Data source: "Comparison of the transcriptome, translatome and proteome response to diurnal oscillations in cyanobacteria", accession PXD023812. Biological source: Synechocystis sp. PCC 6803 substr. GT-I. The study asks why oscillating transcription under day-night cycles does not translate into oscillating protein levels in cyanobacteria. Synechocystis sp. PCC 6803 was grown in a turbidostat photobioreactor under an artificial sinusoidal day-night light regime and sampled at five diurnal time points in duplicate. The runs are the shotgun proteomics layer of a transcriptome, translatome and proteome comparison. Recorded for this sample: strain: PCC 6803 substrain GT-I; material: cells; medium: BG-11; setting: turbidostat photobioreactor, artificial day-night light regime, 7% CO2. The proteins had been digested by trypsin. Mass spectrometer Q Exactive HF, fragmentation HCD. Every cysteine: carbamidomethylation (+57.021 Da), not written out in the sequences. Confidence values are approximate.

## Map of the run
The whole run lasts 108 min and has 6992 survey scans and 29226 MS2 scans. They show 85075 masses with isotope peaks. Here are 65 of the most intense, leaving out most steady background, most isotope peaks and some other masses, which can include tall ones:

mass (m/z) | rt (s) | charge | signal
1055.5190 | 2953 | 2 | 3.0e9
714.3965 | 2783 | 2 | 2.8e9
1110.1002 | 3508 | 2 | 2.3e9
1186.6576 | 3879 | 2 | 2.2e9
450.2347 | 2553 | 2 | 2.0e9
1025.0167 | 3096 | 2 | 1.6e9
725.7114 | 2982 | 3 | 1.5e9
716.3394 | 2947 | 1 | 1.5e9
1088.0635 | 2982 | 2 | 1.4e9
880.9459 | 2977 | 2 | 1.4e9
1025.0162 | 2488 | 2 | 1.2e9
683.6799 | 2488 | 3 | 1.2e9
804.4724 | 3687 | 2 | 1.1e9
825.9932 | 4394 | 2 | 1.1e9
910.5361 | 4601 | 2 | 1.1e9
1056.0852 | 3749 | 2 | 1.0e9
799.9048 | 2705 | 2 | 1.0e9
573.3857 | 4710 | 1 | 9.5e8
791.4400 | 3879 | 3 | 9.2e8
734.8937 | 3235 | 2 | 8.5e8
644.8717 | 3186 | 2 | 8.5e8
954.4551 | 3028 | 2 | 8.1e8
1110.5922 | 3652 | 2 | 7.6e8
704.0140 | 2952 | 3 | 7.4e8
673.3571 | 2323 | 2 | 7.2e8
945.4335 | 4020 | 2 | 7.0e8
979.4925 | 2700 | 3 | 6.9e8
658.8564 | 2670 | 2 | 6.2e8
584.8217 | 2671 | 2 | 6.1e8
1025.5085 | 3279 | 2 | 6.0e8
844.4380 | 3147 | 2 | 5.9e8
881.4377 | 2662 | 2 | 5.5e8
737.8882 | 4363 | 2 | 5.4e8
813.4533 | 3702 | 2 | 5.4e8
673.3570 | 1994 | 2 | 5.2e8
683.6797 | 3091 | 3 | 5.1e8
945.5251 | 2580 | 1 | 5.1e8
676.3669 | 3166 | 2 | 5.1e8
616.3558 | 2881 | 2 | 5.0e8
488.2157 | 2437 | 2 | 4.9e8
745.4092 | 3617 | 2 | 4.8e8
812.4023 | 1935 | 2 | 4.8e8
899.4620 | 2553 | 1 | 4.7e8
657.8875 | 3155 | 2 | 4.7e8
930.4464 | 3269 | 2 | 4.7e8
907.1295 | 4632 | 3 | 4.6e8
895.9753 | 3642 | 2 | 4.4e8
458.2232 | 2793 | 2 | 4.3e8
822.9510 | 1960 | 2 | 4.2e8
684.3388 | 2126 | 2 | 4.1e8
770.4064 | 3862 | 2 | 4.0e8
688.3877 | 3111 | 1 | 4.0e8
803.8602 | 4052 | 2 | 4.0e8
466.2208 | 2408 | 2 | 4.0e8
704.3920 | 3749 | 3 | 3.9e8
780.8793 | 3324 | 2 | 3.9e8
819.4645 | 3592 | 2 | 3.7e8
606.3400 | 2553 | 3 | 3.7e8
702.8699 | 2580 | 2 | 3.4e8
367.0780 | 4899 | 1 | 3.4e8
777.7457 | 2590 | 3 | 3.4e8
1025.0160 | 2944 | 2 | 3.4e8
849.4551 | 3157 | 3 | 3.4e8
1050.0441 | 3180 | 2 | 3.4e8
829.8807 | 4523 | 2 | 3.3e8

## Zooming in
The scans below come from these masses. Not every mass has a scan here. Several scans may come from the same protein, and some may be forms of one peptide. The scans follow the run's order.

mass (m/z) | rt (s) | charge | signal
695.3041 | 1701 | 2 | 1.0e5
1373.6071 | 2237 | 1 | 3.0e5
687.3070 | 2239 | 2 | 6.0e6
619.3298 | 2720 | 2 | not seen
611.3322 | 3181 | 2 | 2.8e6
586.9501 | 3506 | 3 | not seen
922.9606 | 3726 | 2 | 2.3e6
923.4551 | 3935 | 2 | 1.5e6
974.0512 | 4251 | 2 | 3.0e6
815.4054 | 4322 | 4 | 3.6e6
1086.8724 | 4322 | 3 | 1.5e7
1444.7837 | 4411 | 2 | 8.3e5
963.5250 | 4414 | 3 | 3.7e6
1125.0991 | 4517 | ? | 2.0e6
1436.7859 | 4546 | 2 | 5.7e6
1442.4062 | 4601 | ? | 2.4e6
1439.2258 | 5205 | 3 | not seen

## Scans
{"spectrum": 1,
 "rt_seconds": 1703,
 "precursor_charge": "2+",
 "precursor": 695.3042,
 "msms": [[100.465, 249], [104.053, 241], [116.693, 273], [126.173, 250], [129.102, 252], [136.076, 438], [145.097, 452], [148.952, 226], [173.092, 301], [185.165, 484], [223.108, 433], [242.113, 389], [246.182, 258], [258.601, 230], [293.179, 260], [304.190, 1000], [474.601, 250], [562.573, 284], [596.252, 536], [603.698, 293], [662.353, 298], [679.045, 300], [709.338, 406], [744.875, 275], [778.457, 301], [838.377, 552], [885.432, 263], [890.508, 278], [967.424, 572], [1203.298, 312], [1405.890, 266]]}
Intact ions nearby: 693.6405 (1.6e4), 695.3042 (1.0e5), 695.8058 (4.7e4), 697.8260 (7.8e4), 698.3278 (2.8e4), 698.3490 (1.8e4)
Likeliest peptide: ATSYEEICAAM(+15.99)K, 90%
Source protein: Glyceraldehyde-3-phosphate dehydrogenase 1 (gap1, P49433)
Fragment assignments:
104.053,imm M
129.102,y1-H2O
136.076,imm Y
145.097,a2
173.092,b2
242.113,b3-H2O
596.252,y5
709.338,y6
838.377,y7
967.424,y8

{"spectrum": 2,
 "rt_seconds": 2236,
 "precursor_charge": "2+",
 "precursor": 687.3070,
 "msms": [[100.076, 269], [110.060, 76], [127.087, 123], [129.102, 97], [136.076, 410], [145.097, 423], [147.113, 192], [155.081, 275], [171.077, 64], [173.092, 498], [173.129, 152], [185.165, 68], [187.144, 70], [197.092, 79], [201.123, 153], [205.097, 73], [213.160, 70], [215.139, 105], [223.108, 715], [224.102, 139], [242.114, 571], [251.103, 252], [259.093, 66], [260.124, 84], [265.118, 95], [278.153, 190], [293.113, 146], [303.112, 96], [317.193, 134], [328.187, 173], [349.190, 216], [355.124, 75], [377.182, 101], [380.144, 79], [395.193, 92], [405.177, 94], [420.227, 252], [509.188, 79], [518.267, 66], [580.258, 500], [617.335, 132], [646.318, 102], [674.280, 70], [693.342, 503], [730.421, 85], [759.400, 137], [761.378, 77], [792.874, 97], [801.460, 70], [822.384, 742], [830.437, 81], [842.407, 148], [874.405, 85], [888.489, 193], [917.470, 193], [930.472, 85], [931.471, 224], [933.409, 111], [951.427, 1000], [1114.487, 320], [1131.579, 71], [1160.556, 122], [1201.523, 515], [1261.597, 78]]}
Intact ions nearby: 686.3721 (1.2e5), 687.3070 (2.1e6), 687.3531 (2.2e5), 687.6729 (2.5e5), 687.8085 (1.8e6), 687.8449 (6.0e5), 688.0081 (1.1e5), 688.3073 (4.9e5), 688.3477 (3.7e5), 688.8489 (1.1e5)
Relative to scan 1, the neutral mass is about 15.99 Da lighter. Recurring here: scan 1's b2. Moved by the same mass: scan 1's y5 to 580.258, y6 to 693.342, y7 to 822.384, y8 to 951.427.
Likeliest peptide: ATSYEEICAAMK, 99%
Source protein: Glyceraldehyde-3-phosphate dehydrogenase 1 (gap1, P49433)
Fragment assignments:
129.102,y1-H2O
136.076,imm Y
145.097,a2
147.113,y1
155.081,b2-H2O
173.092,b2
223.108,SY-CO internal
242.114,b3-H2O
251.103,SY internal
259.093,EE internal
260.124,b3
265.118,YE-CO internal
278.153,y2
293.113,YE internal
303.112,CAA internal
349.190,y3
380.144,SYE internal
405.177,b4-H2O
420.227,y4
509.188,SYEE internal
580.258,y5
693.342,y6
822.384,y7
933.409,y8-H2O
951.427,y8
1114.487,y9
1201.523,y10

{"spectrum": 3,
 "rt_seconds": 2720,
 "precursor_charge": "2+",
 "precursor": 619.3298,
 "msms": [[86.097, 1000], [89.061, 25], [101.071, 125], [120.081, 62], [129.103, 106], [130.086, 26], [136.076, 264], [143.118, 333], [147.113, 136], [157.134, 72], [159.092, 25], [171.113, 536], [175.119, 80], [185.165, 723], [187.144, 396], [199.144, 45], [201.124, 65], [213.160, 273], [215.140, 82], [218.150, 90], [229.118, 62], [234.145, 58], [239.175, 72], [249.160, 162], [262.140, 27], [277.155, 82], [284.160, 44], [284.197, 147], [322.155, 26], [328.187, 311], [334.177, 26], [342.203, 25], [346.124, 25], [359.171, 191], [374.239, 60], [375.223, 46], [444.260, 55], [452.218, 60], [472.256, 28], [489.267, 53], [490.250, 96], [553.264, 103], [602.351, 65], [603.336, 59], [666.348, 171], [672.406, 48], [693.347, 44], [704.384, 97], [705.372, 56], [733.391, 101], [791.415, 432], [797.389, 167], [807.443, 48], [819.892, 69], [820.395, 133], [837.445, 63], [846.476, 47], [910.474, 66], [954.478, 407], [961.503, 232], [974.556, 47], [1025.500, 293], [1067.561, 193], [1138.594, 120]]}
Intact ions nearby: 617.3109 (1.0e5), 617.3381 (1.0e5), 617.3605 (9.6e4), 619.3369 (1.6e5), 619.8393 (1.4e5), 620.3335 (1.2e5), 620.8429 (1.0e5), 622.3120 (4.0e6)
Likeliest peptide: VIDLMLTM(+15.99)ASK, 99%
Source protein: Glyceraldehyde-3-phosphate dehydrogenase 1 (gap1, P49433)
Fragment assignments:
86.097,imm L/I
129.103,y1-H2O
130.086,y1-NH3
147.113,y1
185.165,a2
213.160,b2
234.145,y2
328.187,b3
342.203,IDL internal
452.218,y4
489.267,y5-CH4SO
553.264,y5
602.351,y6-CH4SO
666.348,y6
733.391,y7-CH4SO
797.389,y7
846.476,y8-CH4SO
910.474,y8
961.503,y9-CH4SO
1025.500,y9
1138.594,y10

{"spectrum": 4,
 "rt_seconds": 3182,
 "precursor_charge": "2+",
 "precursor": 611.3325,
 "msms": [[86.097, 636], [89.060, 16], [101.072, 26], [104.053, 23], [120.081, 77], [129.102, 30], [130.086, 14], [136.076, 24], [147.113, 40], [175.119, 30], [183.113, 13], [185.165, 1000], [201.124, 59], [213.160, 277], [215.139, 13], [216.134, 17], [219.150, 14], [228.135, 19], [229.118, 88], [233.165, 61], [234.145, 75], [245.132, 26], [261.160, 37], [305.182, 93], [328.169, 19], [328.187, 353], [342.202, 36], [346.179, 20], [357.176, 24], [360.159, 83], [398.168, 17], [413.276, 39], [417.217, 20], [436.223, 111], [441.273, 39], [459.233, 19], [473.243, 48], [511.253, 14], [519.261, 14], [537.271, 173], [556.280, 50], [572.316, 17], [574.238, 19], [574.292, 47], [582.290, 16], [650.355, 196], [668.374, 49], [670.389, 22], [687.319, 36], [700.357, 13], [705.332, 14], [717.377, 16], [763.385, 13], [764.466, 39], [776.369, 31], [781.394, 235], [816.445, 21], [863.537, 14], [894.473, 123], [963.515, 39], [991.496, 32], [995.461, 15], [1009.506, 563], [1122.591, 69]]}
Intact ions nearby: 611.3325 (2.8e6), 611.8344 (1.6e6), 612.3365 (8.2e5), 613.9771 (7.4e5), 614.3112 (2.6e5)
Compared with scan 3, the neutral mass is about 15.99 Da lighter. Recurring here: scan 3's b2, b3, y1 and y2. Shifted by that mass: scan 3's y4 to 436.223, y5 to 537.271, y6 to 650.355, y7 to 781.394, y8 to 894.473.
Likeliest peptide: VIDLMLTMASK, 99%
Source protein: Glyceraldehyde-3-phosphate dehydrogenase 1 (gap1, P49433)
Fragment assignments:
86.097,imm L/I
104.053,imm M
129.102,y1-H2O
130.086,y1-NH3
147.113,y1
185.165,a2
201.124,ID-CO internal
213.160,b2
215.139,LT internal
216.134,y2-H2O
229.118,ID internal
234.145,y2
245.132,LM internal
305.182,y3
328.169,MLT-H2O internal
328.187,b3
342.202,IDL internal
346.179,MLT internal
360.159,DLM internal
413.276,a4
417.217,LTMA internal
436.223,y4
441.273,b4
473.243,IDLM internal
519.261,y5-H2O
537.271,y5
572.316,b5
650.355,y6
763.385,y7-H2O
781.394,y7
894.473,y8
991.496,y9-H2O
1009.506,y9
1122.591,y10

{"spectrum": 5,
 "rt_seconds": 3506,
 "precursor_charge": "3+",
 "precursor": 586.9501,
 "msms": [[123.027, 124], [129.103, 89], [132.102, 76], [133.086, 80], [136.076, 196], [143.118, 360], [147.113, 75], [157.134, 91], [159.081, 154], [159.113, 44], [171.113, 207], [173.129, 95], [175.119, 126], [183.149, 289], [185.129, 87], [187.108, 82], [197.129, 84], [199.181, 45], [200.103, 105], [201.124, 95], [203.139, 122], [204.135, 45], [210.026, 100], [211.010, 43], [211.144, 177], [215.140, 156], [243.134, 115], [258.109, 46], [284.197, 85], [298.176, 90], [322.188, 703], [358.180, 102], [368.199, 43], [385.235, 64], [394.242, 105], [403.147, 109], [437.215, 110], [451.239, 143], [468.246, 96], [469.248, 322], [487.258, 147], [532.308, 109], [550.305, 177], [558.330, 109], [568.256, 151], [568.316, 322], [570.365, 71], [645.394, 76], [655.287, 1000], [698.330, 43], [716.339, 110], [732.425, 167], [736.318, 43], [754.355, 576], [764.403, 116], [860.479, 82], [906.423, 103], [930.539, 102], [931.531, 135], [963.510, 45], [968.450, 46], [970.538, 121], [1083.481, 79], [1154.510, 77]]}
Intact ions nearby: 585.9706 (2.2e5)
Likeliest peptide: GILGYTADDVVSMDFR, 99%
Source protein: Glyceraldehyde-3-phosphate dehydrogenase 1 (gap1, P49433)
Fragment assignments:
136.076,imm Y
143.118,a2
159.113,VS-CO internal
171.113,b2
175.119,y1
187.108,VS internal
284.197,b3
322.188,y2
403.147,TADD internal
437.215,y3
568.256,y4
655.287,y5
754.355,y6
906.423,b9
968.450,y8
1083.481,y9
1154.510,y10

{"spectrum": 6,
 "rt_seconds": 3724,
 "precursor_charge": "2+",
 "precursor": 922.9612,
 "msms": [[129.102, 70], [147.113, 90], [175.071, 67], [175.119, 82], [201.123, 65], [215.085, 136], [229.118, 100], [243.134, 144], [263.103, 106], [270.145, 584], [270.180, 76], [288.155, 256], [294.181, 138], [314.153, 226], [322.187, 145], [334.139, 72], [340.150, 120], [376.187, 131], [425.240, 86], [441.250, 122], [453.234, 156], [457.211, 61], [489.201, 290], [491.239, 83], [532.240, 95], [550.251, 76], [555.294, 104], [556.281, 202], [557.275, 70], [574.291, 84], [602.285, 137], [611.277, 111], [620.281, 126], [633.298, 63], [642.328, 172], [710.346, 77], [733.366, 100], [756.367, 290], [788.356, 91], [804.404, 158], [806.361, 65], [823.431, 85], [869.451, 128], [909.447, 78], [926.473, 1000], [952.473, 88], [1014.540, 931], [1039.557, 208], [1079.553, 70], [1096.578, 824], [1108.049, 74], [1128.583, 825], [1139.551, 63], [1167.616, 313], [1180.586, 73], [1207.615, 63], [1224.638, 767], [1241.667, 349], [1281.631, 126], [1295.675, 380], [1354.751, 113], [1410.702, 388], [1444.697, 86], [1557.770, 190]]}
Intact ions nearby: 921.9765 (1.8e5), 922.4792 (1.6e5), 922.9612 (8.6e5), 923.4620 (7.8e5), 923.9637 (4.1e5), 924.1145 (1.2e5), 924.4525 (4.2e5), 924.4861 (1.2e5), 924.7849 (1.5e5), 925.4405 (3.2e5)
Likeliest peptide: SSIFDAGAGIGLNSNFFK, 99%
Source protein: Glyceraldehyde-3-phosphate dehydrogenase 1 (gap1, P49433)
Fragment assignments:
129.102,y1-H2O
147.113,y1
175.071,b2
201.123,SI internal
263.103,FD internal
270.145,b3-H2O
288.155,b3
294.181,y2
334.139,FDA internal
376.187,IFD internal
441.250,y3
532.240,b5-H2O
550.251,b5
555.294,y4
642.328,y5
756.367,y6
788.356,b9-H2O
806.361,b9
869.451,y7
909.447,y8-NH3
926.473,y8
1039.557,y9
1079.553,y10-NH3
1096.578,y10
1167.616,y11
1207.615,y12-NH3
1224.638,y12
1295.675,y13
1410.702,y14
1557.770,y15

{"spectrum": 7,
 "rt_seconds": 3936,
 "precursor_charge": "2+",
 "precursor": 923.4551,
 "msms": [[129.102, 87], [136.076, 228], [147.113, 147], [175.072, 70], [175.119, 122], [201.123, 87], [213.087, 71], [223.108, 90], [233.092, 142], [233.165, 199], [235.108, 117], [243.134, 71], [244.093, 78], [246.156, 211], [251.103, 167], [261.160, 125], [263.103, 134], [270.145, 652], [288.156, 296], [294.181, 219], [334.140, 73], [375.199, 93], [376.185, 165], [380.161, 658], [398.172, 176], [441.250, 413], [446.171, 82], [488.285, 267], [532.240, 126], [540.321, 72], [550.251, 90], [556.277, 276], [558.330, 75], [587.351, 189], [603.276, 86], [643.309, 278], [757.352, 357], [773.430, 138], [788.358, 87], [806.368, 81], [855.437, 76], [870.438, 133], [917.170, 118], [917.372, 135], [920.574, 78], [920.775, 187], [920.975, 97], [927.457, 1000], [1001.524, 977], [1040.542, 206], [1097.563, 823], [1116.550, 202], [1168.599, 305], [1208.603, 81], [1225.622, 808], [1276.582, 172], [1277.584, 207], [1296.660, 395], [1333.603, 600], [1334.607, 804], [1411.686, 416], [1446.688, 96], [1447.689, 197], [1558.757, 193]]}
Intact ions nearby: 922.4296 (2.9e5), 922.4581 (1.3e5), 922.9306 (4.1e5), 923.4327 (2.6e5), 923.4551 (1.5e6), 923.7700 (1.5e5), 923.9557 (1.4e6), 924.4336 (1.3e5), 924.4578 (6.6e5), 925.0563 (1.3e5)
Against scan 6, this peptide measures about 0.99 Da heavier. The peaks in common include scan 6's b2, b3, b5, b9, y1, y2 and y3. Moved by the same mass: scan 6's y4 to 556.277, y5 to 643.309, y6 to 757.352, y7 to 870.438, y8 to 927.457.
Likeliest peptide: SSIFDAGAGIGLNSN(+0.98)FFK, 99%
Source protein: Glyceraldehyde-3-phosphate dehydrogenase 1 (gap1, P49433)
Fragment assignments:
129.102,y1-H2O
147.113,y1
175.072,b2
201.123,SI internal
233.165,IF-CO internal
235.108,FD-CO internal
244.093,DAG internal
261.160,IF internal
263.103,FD internal
270.145,b3-H2O
288.156,b3
294.181,y2
334.140,FDA internal
376.185,IFD internal
441.250,y3
532.240,b5-H2O
550.251,b5
556.277,y4
603.276,b6-H2O
643.309,y5
757.352,y6
788.358,b9-H2O
806.368,b9
870.438,y7
927.457,y8
1040.542,y9
1097.563,y10
1168.599,y11
1208.603,y12-NH3
1225.622,y12
1296.660,y13
1411.686,y14
1558.757,y15

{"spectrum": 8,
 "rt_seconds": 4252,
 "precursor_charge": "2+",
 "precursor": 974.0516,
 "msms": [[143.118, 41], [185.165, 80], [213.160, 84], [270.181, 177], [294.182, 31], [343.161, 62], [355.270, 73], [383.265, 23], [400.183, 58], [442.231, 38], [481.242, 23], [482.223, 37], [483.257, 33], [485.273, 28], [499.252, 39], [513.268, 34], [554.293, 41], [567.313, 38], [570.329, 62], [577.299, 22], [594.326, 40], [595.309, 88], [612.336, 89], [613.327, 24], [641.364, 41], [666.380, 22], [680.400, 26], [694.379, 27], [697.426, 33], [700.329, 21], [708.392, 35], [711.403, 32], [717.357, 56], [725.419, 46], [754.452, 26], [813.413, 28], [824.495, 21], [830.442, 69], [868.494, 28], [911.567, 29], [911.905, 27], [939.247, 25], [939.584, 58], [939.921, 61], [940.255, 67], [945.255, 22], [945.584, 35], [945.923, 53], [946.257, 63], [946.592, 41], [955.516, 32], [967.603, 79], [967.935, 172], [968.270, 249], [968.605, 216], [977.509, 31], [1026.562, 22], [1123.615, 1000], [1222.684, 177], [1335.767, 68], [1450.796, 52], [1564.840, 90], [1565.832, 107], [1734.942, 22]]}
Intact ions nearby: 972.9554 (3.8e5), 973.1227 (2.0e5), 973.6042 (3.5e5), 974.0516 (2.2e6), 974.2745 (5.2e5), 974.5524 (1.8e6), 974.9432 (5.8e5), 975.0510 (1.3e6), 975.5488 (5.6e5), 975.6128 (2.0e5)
Likeliest peptide: LVGINDLVPASNLAYLFK, 99%
Source protein: Glyceraldehyde-3-phosphate dehydrogenase 1 (gap1, P49433)
Fragment assignments:
185.165,a2
213.160,b2
270.181,b3
294.182,y2
343.161,IND internal
355.270,a4
383.265,b4
400.183,GIND internal
442.231,NDLV internal
483.257,PASNL internal
554.293,PASNLA internal
570.329,y4
594.326,b6-H2O
595.309,b6-NH3
612.336,b6
641.364,y5
697.426,a7
708.392,b7-NH3
725.419,b7
754.452,y6
824.495,b8
868.494,y7
1026.562,y9
1123.615,y10
1222.684,y11
1335.767,y12
1450.796,y13
1564.840,y14
1565.832,y14 13C
1734.942,y16

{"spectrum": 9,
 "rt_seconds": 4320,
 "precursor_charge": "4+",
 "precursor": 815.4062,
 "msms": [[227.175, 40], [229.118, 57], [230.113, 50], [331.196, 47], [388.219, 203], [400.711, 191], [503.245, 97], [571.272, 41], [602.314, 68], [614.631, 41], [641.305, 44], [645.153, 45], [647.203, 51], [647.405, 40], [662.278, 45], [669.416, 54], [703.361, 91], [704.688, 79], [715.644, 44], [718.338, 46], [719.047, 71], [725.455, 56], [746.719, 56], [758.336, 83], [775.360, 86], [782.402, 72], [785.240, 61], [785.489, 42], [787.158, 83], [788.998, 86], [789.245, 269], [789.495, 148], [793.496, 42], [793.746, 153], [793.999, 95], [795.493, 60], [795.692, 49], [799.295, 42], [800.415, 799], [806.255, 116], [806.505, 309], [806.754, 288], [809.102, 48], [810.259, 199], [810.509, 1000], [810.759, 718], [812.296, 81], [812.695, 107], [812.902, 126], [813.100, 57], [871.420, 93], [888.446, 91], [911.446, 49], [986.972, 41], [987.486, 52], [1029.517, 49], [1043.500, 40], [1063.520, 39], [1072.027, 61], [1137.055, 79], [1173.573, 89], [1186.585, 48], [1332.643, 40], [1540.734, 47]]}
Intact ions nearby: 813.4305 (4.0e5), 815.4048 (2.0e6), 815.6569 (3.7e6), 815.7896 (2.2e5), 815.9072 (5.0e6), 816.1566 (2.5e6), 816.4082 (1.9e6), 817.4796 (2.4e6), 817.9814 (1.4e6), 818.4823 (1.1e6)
Likeliest peptide: ILDDNFGIVEGLMTTVHAMTATQPTVDGPSK, 99%
Source protein: Glyceraldehyde-3-phosphate dehydrogenase 1 (gap1, P49433)
Fragment assignments:
227.175,b2
331.196,y3
388.219,y4
400.711,y8(2+)
503.245,y5
571.272,b5
602.314,y6
614.631,y18(3+)
703.361,y7
718.338,b6
758.336,b7-NH3
775.360,b7
782.402,y8-H2O
800.415,y8
871.420,b8-NH3
888.446,b8
911.446,y9-NH3
986.972,y19(2+)
1029.517,y10
1063.520,y21-NH3(2+)
1072.027,y21(2+)
1173.573,b11
1332.643,y13
1540.734,y15

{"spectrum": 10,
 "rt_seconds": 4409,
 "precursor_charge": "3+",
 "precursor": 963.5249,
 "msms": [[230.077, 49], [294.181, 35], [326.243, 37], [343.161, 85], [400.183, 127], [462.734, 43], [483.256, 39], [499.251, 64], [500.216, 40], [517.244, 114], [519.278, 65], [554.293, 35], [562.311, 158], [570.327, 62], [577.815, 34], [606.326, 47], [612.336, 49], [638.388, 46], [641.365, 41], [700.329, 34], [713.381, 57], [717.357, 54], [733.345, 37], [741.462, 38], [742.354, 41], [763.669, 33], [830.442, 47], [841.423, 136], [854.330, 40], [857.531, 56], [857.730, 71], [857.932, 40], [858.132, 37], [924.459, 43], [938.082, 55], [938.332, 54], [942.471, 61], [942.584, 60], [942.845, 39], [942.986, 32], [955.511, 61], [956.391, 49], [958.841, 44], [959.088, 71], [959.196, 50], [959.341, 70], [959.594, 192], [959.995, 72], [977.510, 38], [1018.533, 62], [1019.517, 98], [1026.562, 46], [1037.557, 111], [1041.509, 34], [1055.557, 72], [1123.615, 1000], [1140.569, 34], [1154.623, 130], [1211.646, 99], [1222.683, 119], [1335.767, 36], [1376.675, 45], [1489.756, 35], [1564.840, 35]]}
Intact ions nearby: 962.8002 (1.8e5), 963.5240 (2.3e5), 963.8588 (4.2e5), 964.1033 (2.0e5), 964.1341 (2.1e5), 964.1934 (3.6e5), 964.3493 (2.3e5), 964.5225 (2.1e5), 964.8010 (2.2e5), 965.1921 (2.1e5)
Relative to scan 8, the neutral mass is about 941.46 Da heavier. Recurring here: scan 8's y2, y4, y5, y9, y10, y11, y12 and y14. Moved by the same mass: scan 8's b2 to 1154.623 (b11 here), b3 to 1211.646 (b12 here).
Likeliest peptide: IAM(+15.99)ANPQVTLVGINDLVPASNLAYLFK, 99%
Source protein: Glyceraldehyde-3-phosphate dehydrogenase 1 (gap1, P49433)
Fragment assignments:
230.077,ND internal
294.181,y2
343.161,IND internal
400.183,GIND internal
483.256,PASNL internal
500.216,b5-NH3
517.244,b5
554.293,PASNLA internal
562.311,y10(2+)
570.327,y4
638.388,PQVTLV internal
641.365,y5
742.354,b7
841.423,b8
924.459,b9-H2O
942.471,b9
1026.562,y9
1055.557,b10
1123.615,y10
1154.623,b11
1211.646,b12
1222.683,y11
1335.767,y12
1564.840,y14

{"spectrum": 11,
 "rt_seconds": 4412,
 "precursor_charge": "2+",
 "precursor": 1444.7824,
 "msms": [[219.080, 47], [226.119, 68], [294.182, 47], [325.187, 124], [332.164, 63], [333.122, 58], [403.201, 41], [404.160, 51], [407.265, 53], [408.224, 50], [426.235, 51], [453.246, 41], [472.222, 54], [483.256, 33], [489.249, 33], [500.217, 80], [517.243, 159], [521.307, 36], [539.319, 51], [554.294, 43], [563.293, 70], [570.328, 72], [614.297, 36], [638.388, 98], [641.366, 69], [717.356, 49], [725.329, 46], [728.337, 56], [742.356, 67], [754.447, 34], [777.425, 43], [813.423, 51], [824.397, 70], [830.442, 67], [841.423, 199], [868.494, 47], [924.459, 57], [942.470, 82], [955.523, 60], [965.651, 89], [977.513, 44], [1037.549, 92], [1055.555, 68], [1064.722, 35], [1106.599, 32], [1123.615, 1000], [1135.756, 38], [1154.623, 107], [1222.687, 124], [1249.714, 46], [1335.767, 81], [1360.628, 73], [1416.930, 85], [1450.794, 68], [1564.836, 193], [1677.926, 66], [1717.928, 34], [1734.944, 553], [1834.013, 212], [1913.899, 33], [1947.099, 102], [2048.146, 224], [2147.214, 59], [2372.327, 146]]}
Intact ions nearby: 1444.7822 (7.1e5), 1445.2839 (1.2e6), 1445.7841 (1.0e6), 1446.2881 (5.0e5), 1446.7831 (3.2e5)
The same neutral mass as scan 10, in a different charge state and at about the same time. The peaks in common include scan 10's b11, y2, y4, y5, y10, y11, y12 and y14.
Likeliest peptide: IAM(+15.99)ANPQVTLVGINDLVPASNLAYLFK, 99%
Source protein: Glyceraldehyde-3-phosphate dehydrogenase 1 (gap1, P49433)
Fragment assignments:
219.080,AM(+15.99) internal
226.119,PQ internal
294.182,y2
325.187,PQV internal
332.164,b3
333.122,M(+15.99)AN internal
403.201,b4
404.160,AM(+15.99)AN internal
407.265,y3
426.235,PQVT internal
453.246,b5-CH4SO
483.256,PASNL internal
489.249,a5
500.217,b5-NH3
517.243,b5
539.319,PQVTL internal
554.294,PASNLA internal
570.328,y4
614.297,b6
638.388,PQVTLV internal
641.366,y5
725.329,b7-NH3
742.356,b7
754.447,y6
777.425,b8-CH4SO
824.397,b8-NH3
841.423,b8
868.494,y7
924.459,b9-H2O
942.470,b9
955.523,y8
1037.549,b10-H2O
1055.555,b10
1123.615,y10
1154.623,b11
1222.687,y11
1335.767,y12
1450.794,y13
1564.836,y14
1677.926,y15
1717.928,y16-NH3
1734.944,y16
1834.013,y17
1947.099,y18
2048.146,y19
2147.214,y20
2372.327,y22

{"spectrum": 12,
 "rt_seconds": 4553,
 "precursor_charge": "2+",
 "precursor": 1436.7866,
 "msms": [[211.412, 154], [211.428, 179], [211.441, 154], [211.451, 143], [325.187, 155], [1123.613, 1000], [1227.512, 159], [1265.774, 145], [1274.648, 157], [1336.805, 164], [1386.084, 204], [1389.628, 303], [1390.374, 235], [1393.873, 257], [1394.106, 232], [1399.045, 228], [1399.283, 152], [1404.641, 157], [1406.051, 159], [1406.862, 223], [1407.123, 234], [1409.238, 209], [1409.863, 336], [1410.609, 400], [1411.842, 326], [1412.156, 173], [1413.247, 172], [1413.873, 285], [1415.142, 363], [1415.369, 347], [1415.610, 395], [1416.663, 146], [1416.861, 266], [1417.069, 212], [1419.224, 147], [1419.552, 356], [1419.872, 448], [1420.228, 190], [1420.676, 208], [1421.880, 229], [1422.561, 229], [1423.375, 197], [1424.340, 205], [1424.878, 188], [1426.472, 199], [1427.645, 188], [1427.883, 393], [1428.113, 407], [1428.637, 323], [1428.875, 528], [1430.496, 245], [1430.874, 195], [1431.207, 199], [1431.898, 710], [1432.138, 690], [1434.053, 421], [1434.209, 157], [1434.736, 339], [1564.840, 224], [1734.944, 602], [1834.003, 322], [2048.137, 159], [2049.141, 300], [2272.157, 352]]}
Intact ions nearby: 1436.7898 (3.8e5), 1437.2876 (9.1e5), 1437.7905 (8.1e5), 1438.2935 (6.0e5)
Relative to scan 11, the neutral mass is about 15.99 Da lighter. Shared peaks include scan 11's y10, y14, y16, y17 and y19.
Likeliest peptide: IAMANPQVTLVGINDLVPASNLAYLFK, 60%
Source protein: Glyceraldehyde-3-phosphate dehydrogenase 1 (gap1, P49433), if the peptide is right
Fragment assignments:
1123.613,y10
1564.840,y14
1734.944,y16
1834.003,y17
2048.137,y19
2049.141,y19 13C

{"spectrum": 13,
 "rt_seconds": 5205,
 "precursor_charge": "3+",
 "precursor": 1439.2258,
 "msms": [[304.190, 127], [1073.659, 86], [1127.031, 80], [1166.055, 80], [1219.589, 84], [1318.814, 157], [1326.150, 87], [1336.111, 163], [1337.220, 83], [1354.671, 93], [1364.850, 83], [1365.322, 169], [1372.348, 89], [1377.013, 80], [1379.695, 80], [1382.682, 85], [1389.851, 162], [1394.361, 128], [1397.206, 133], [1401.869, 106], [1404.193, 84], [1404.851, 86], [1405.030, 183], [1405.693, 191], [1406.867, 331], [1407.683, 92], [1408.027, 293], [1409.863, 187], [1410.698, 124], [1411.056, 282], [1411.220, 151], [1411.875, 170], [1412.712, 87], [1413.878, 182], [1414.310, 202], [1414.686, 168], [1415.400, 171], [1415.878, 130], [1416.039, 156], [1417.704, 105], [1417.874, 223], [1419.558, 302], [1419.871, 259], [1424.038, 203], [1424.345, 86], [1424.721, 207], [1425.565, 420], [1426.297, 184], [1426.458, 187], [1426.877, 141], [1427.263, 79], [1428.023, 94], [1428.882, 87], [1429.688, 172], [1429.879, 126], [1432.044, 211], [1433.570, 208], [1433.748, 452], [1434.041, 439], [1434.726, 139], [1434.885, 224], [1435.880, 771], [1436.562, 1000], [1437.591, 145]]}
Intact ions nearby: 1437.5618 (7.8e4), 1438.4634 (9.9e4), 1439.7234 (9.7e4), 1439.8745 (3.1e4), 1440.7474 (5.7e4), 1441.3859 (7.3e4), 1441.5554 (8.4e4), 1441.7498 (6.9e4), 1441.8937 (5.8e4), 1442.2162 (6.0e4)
Likeliest peptide: not identified

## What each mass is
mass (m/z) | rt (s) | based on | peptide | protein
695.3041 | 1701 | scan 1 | ATSYEEICAAM(+15.99)K | gap1
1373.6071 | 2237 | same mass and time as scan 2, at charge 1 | ATSYEEICAAMK | gap1
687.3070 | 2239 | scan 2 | ATSYEEICAAMK | gap1
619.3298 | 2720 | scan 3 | VIDLMLTM(+15.99)ASK | gap1
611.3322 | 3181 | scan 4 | VIDLMLTMASK | gap1
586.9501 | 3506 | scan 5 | GILGYTADDVVSMDFR | gap1
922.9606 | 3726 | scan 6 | SSIFDAGAGIGLNSNFFK | gap1
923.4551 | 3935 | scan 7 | SSIFDAGAGIGLNSN(+0.98)FFK | gap1
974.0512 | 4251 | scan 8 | LVGINDLVPASNLAYLFK | gap1
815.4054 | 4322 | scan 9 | ILDDNFGIVEGLMTTVHAMTATQPTVDGPSK | gap1
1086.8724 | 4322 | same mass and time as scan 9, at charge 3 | ILDDNFGIVEGLMTTVHAMTATQPTVDGPSK | gap1
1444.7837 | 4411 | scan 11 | IAM(+15.99)ANPQVTLVGINDLVPASNLAYLFK | gap1
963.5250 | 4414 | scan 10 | IAM(+15.99)ANPQVTLVGINDLVPASNLAYLFK | gap1
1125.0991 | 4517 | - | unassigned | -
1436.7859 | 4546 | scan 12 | IAMANPQVTLVGINDLVPASNLAYLFK (uncertain) | gap1, if the peptide is right
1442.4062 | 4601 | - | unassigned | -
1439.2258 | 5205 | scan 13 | unassigned | -

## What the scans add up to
- Scans 1, 2, 3, 4, 5, 6, 7, 8, 9, 10 and 11: 7 peptides of Glyceraldehyde-3-phosphate dehydrogenase 1 (gap1, P49433). These scans cover residues 19-45, 164-194, 253-264, 273-288, 293-310 and 325-335 of its 339 residues. Scan 12 may belong here too.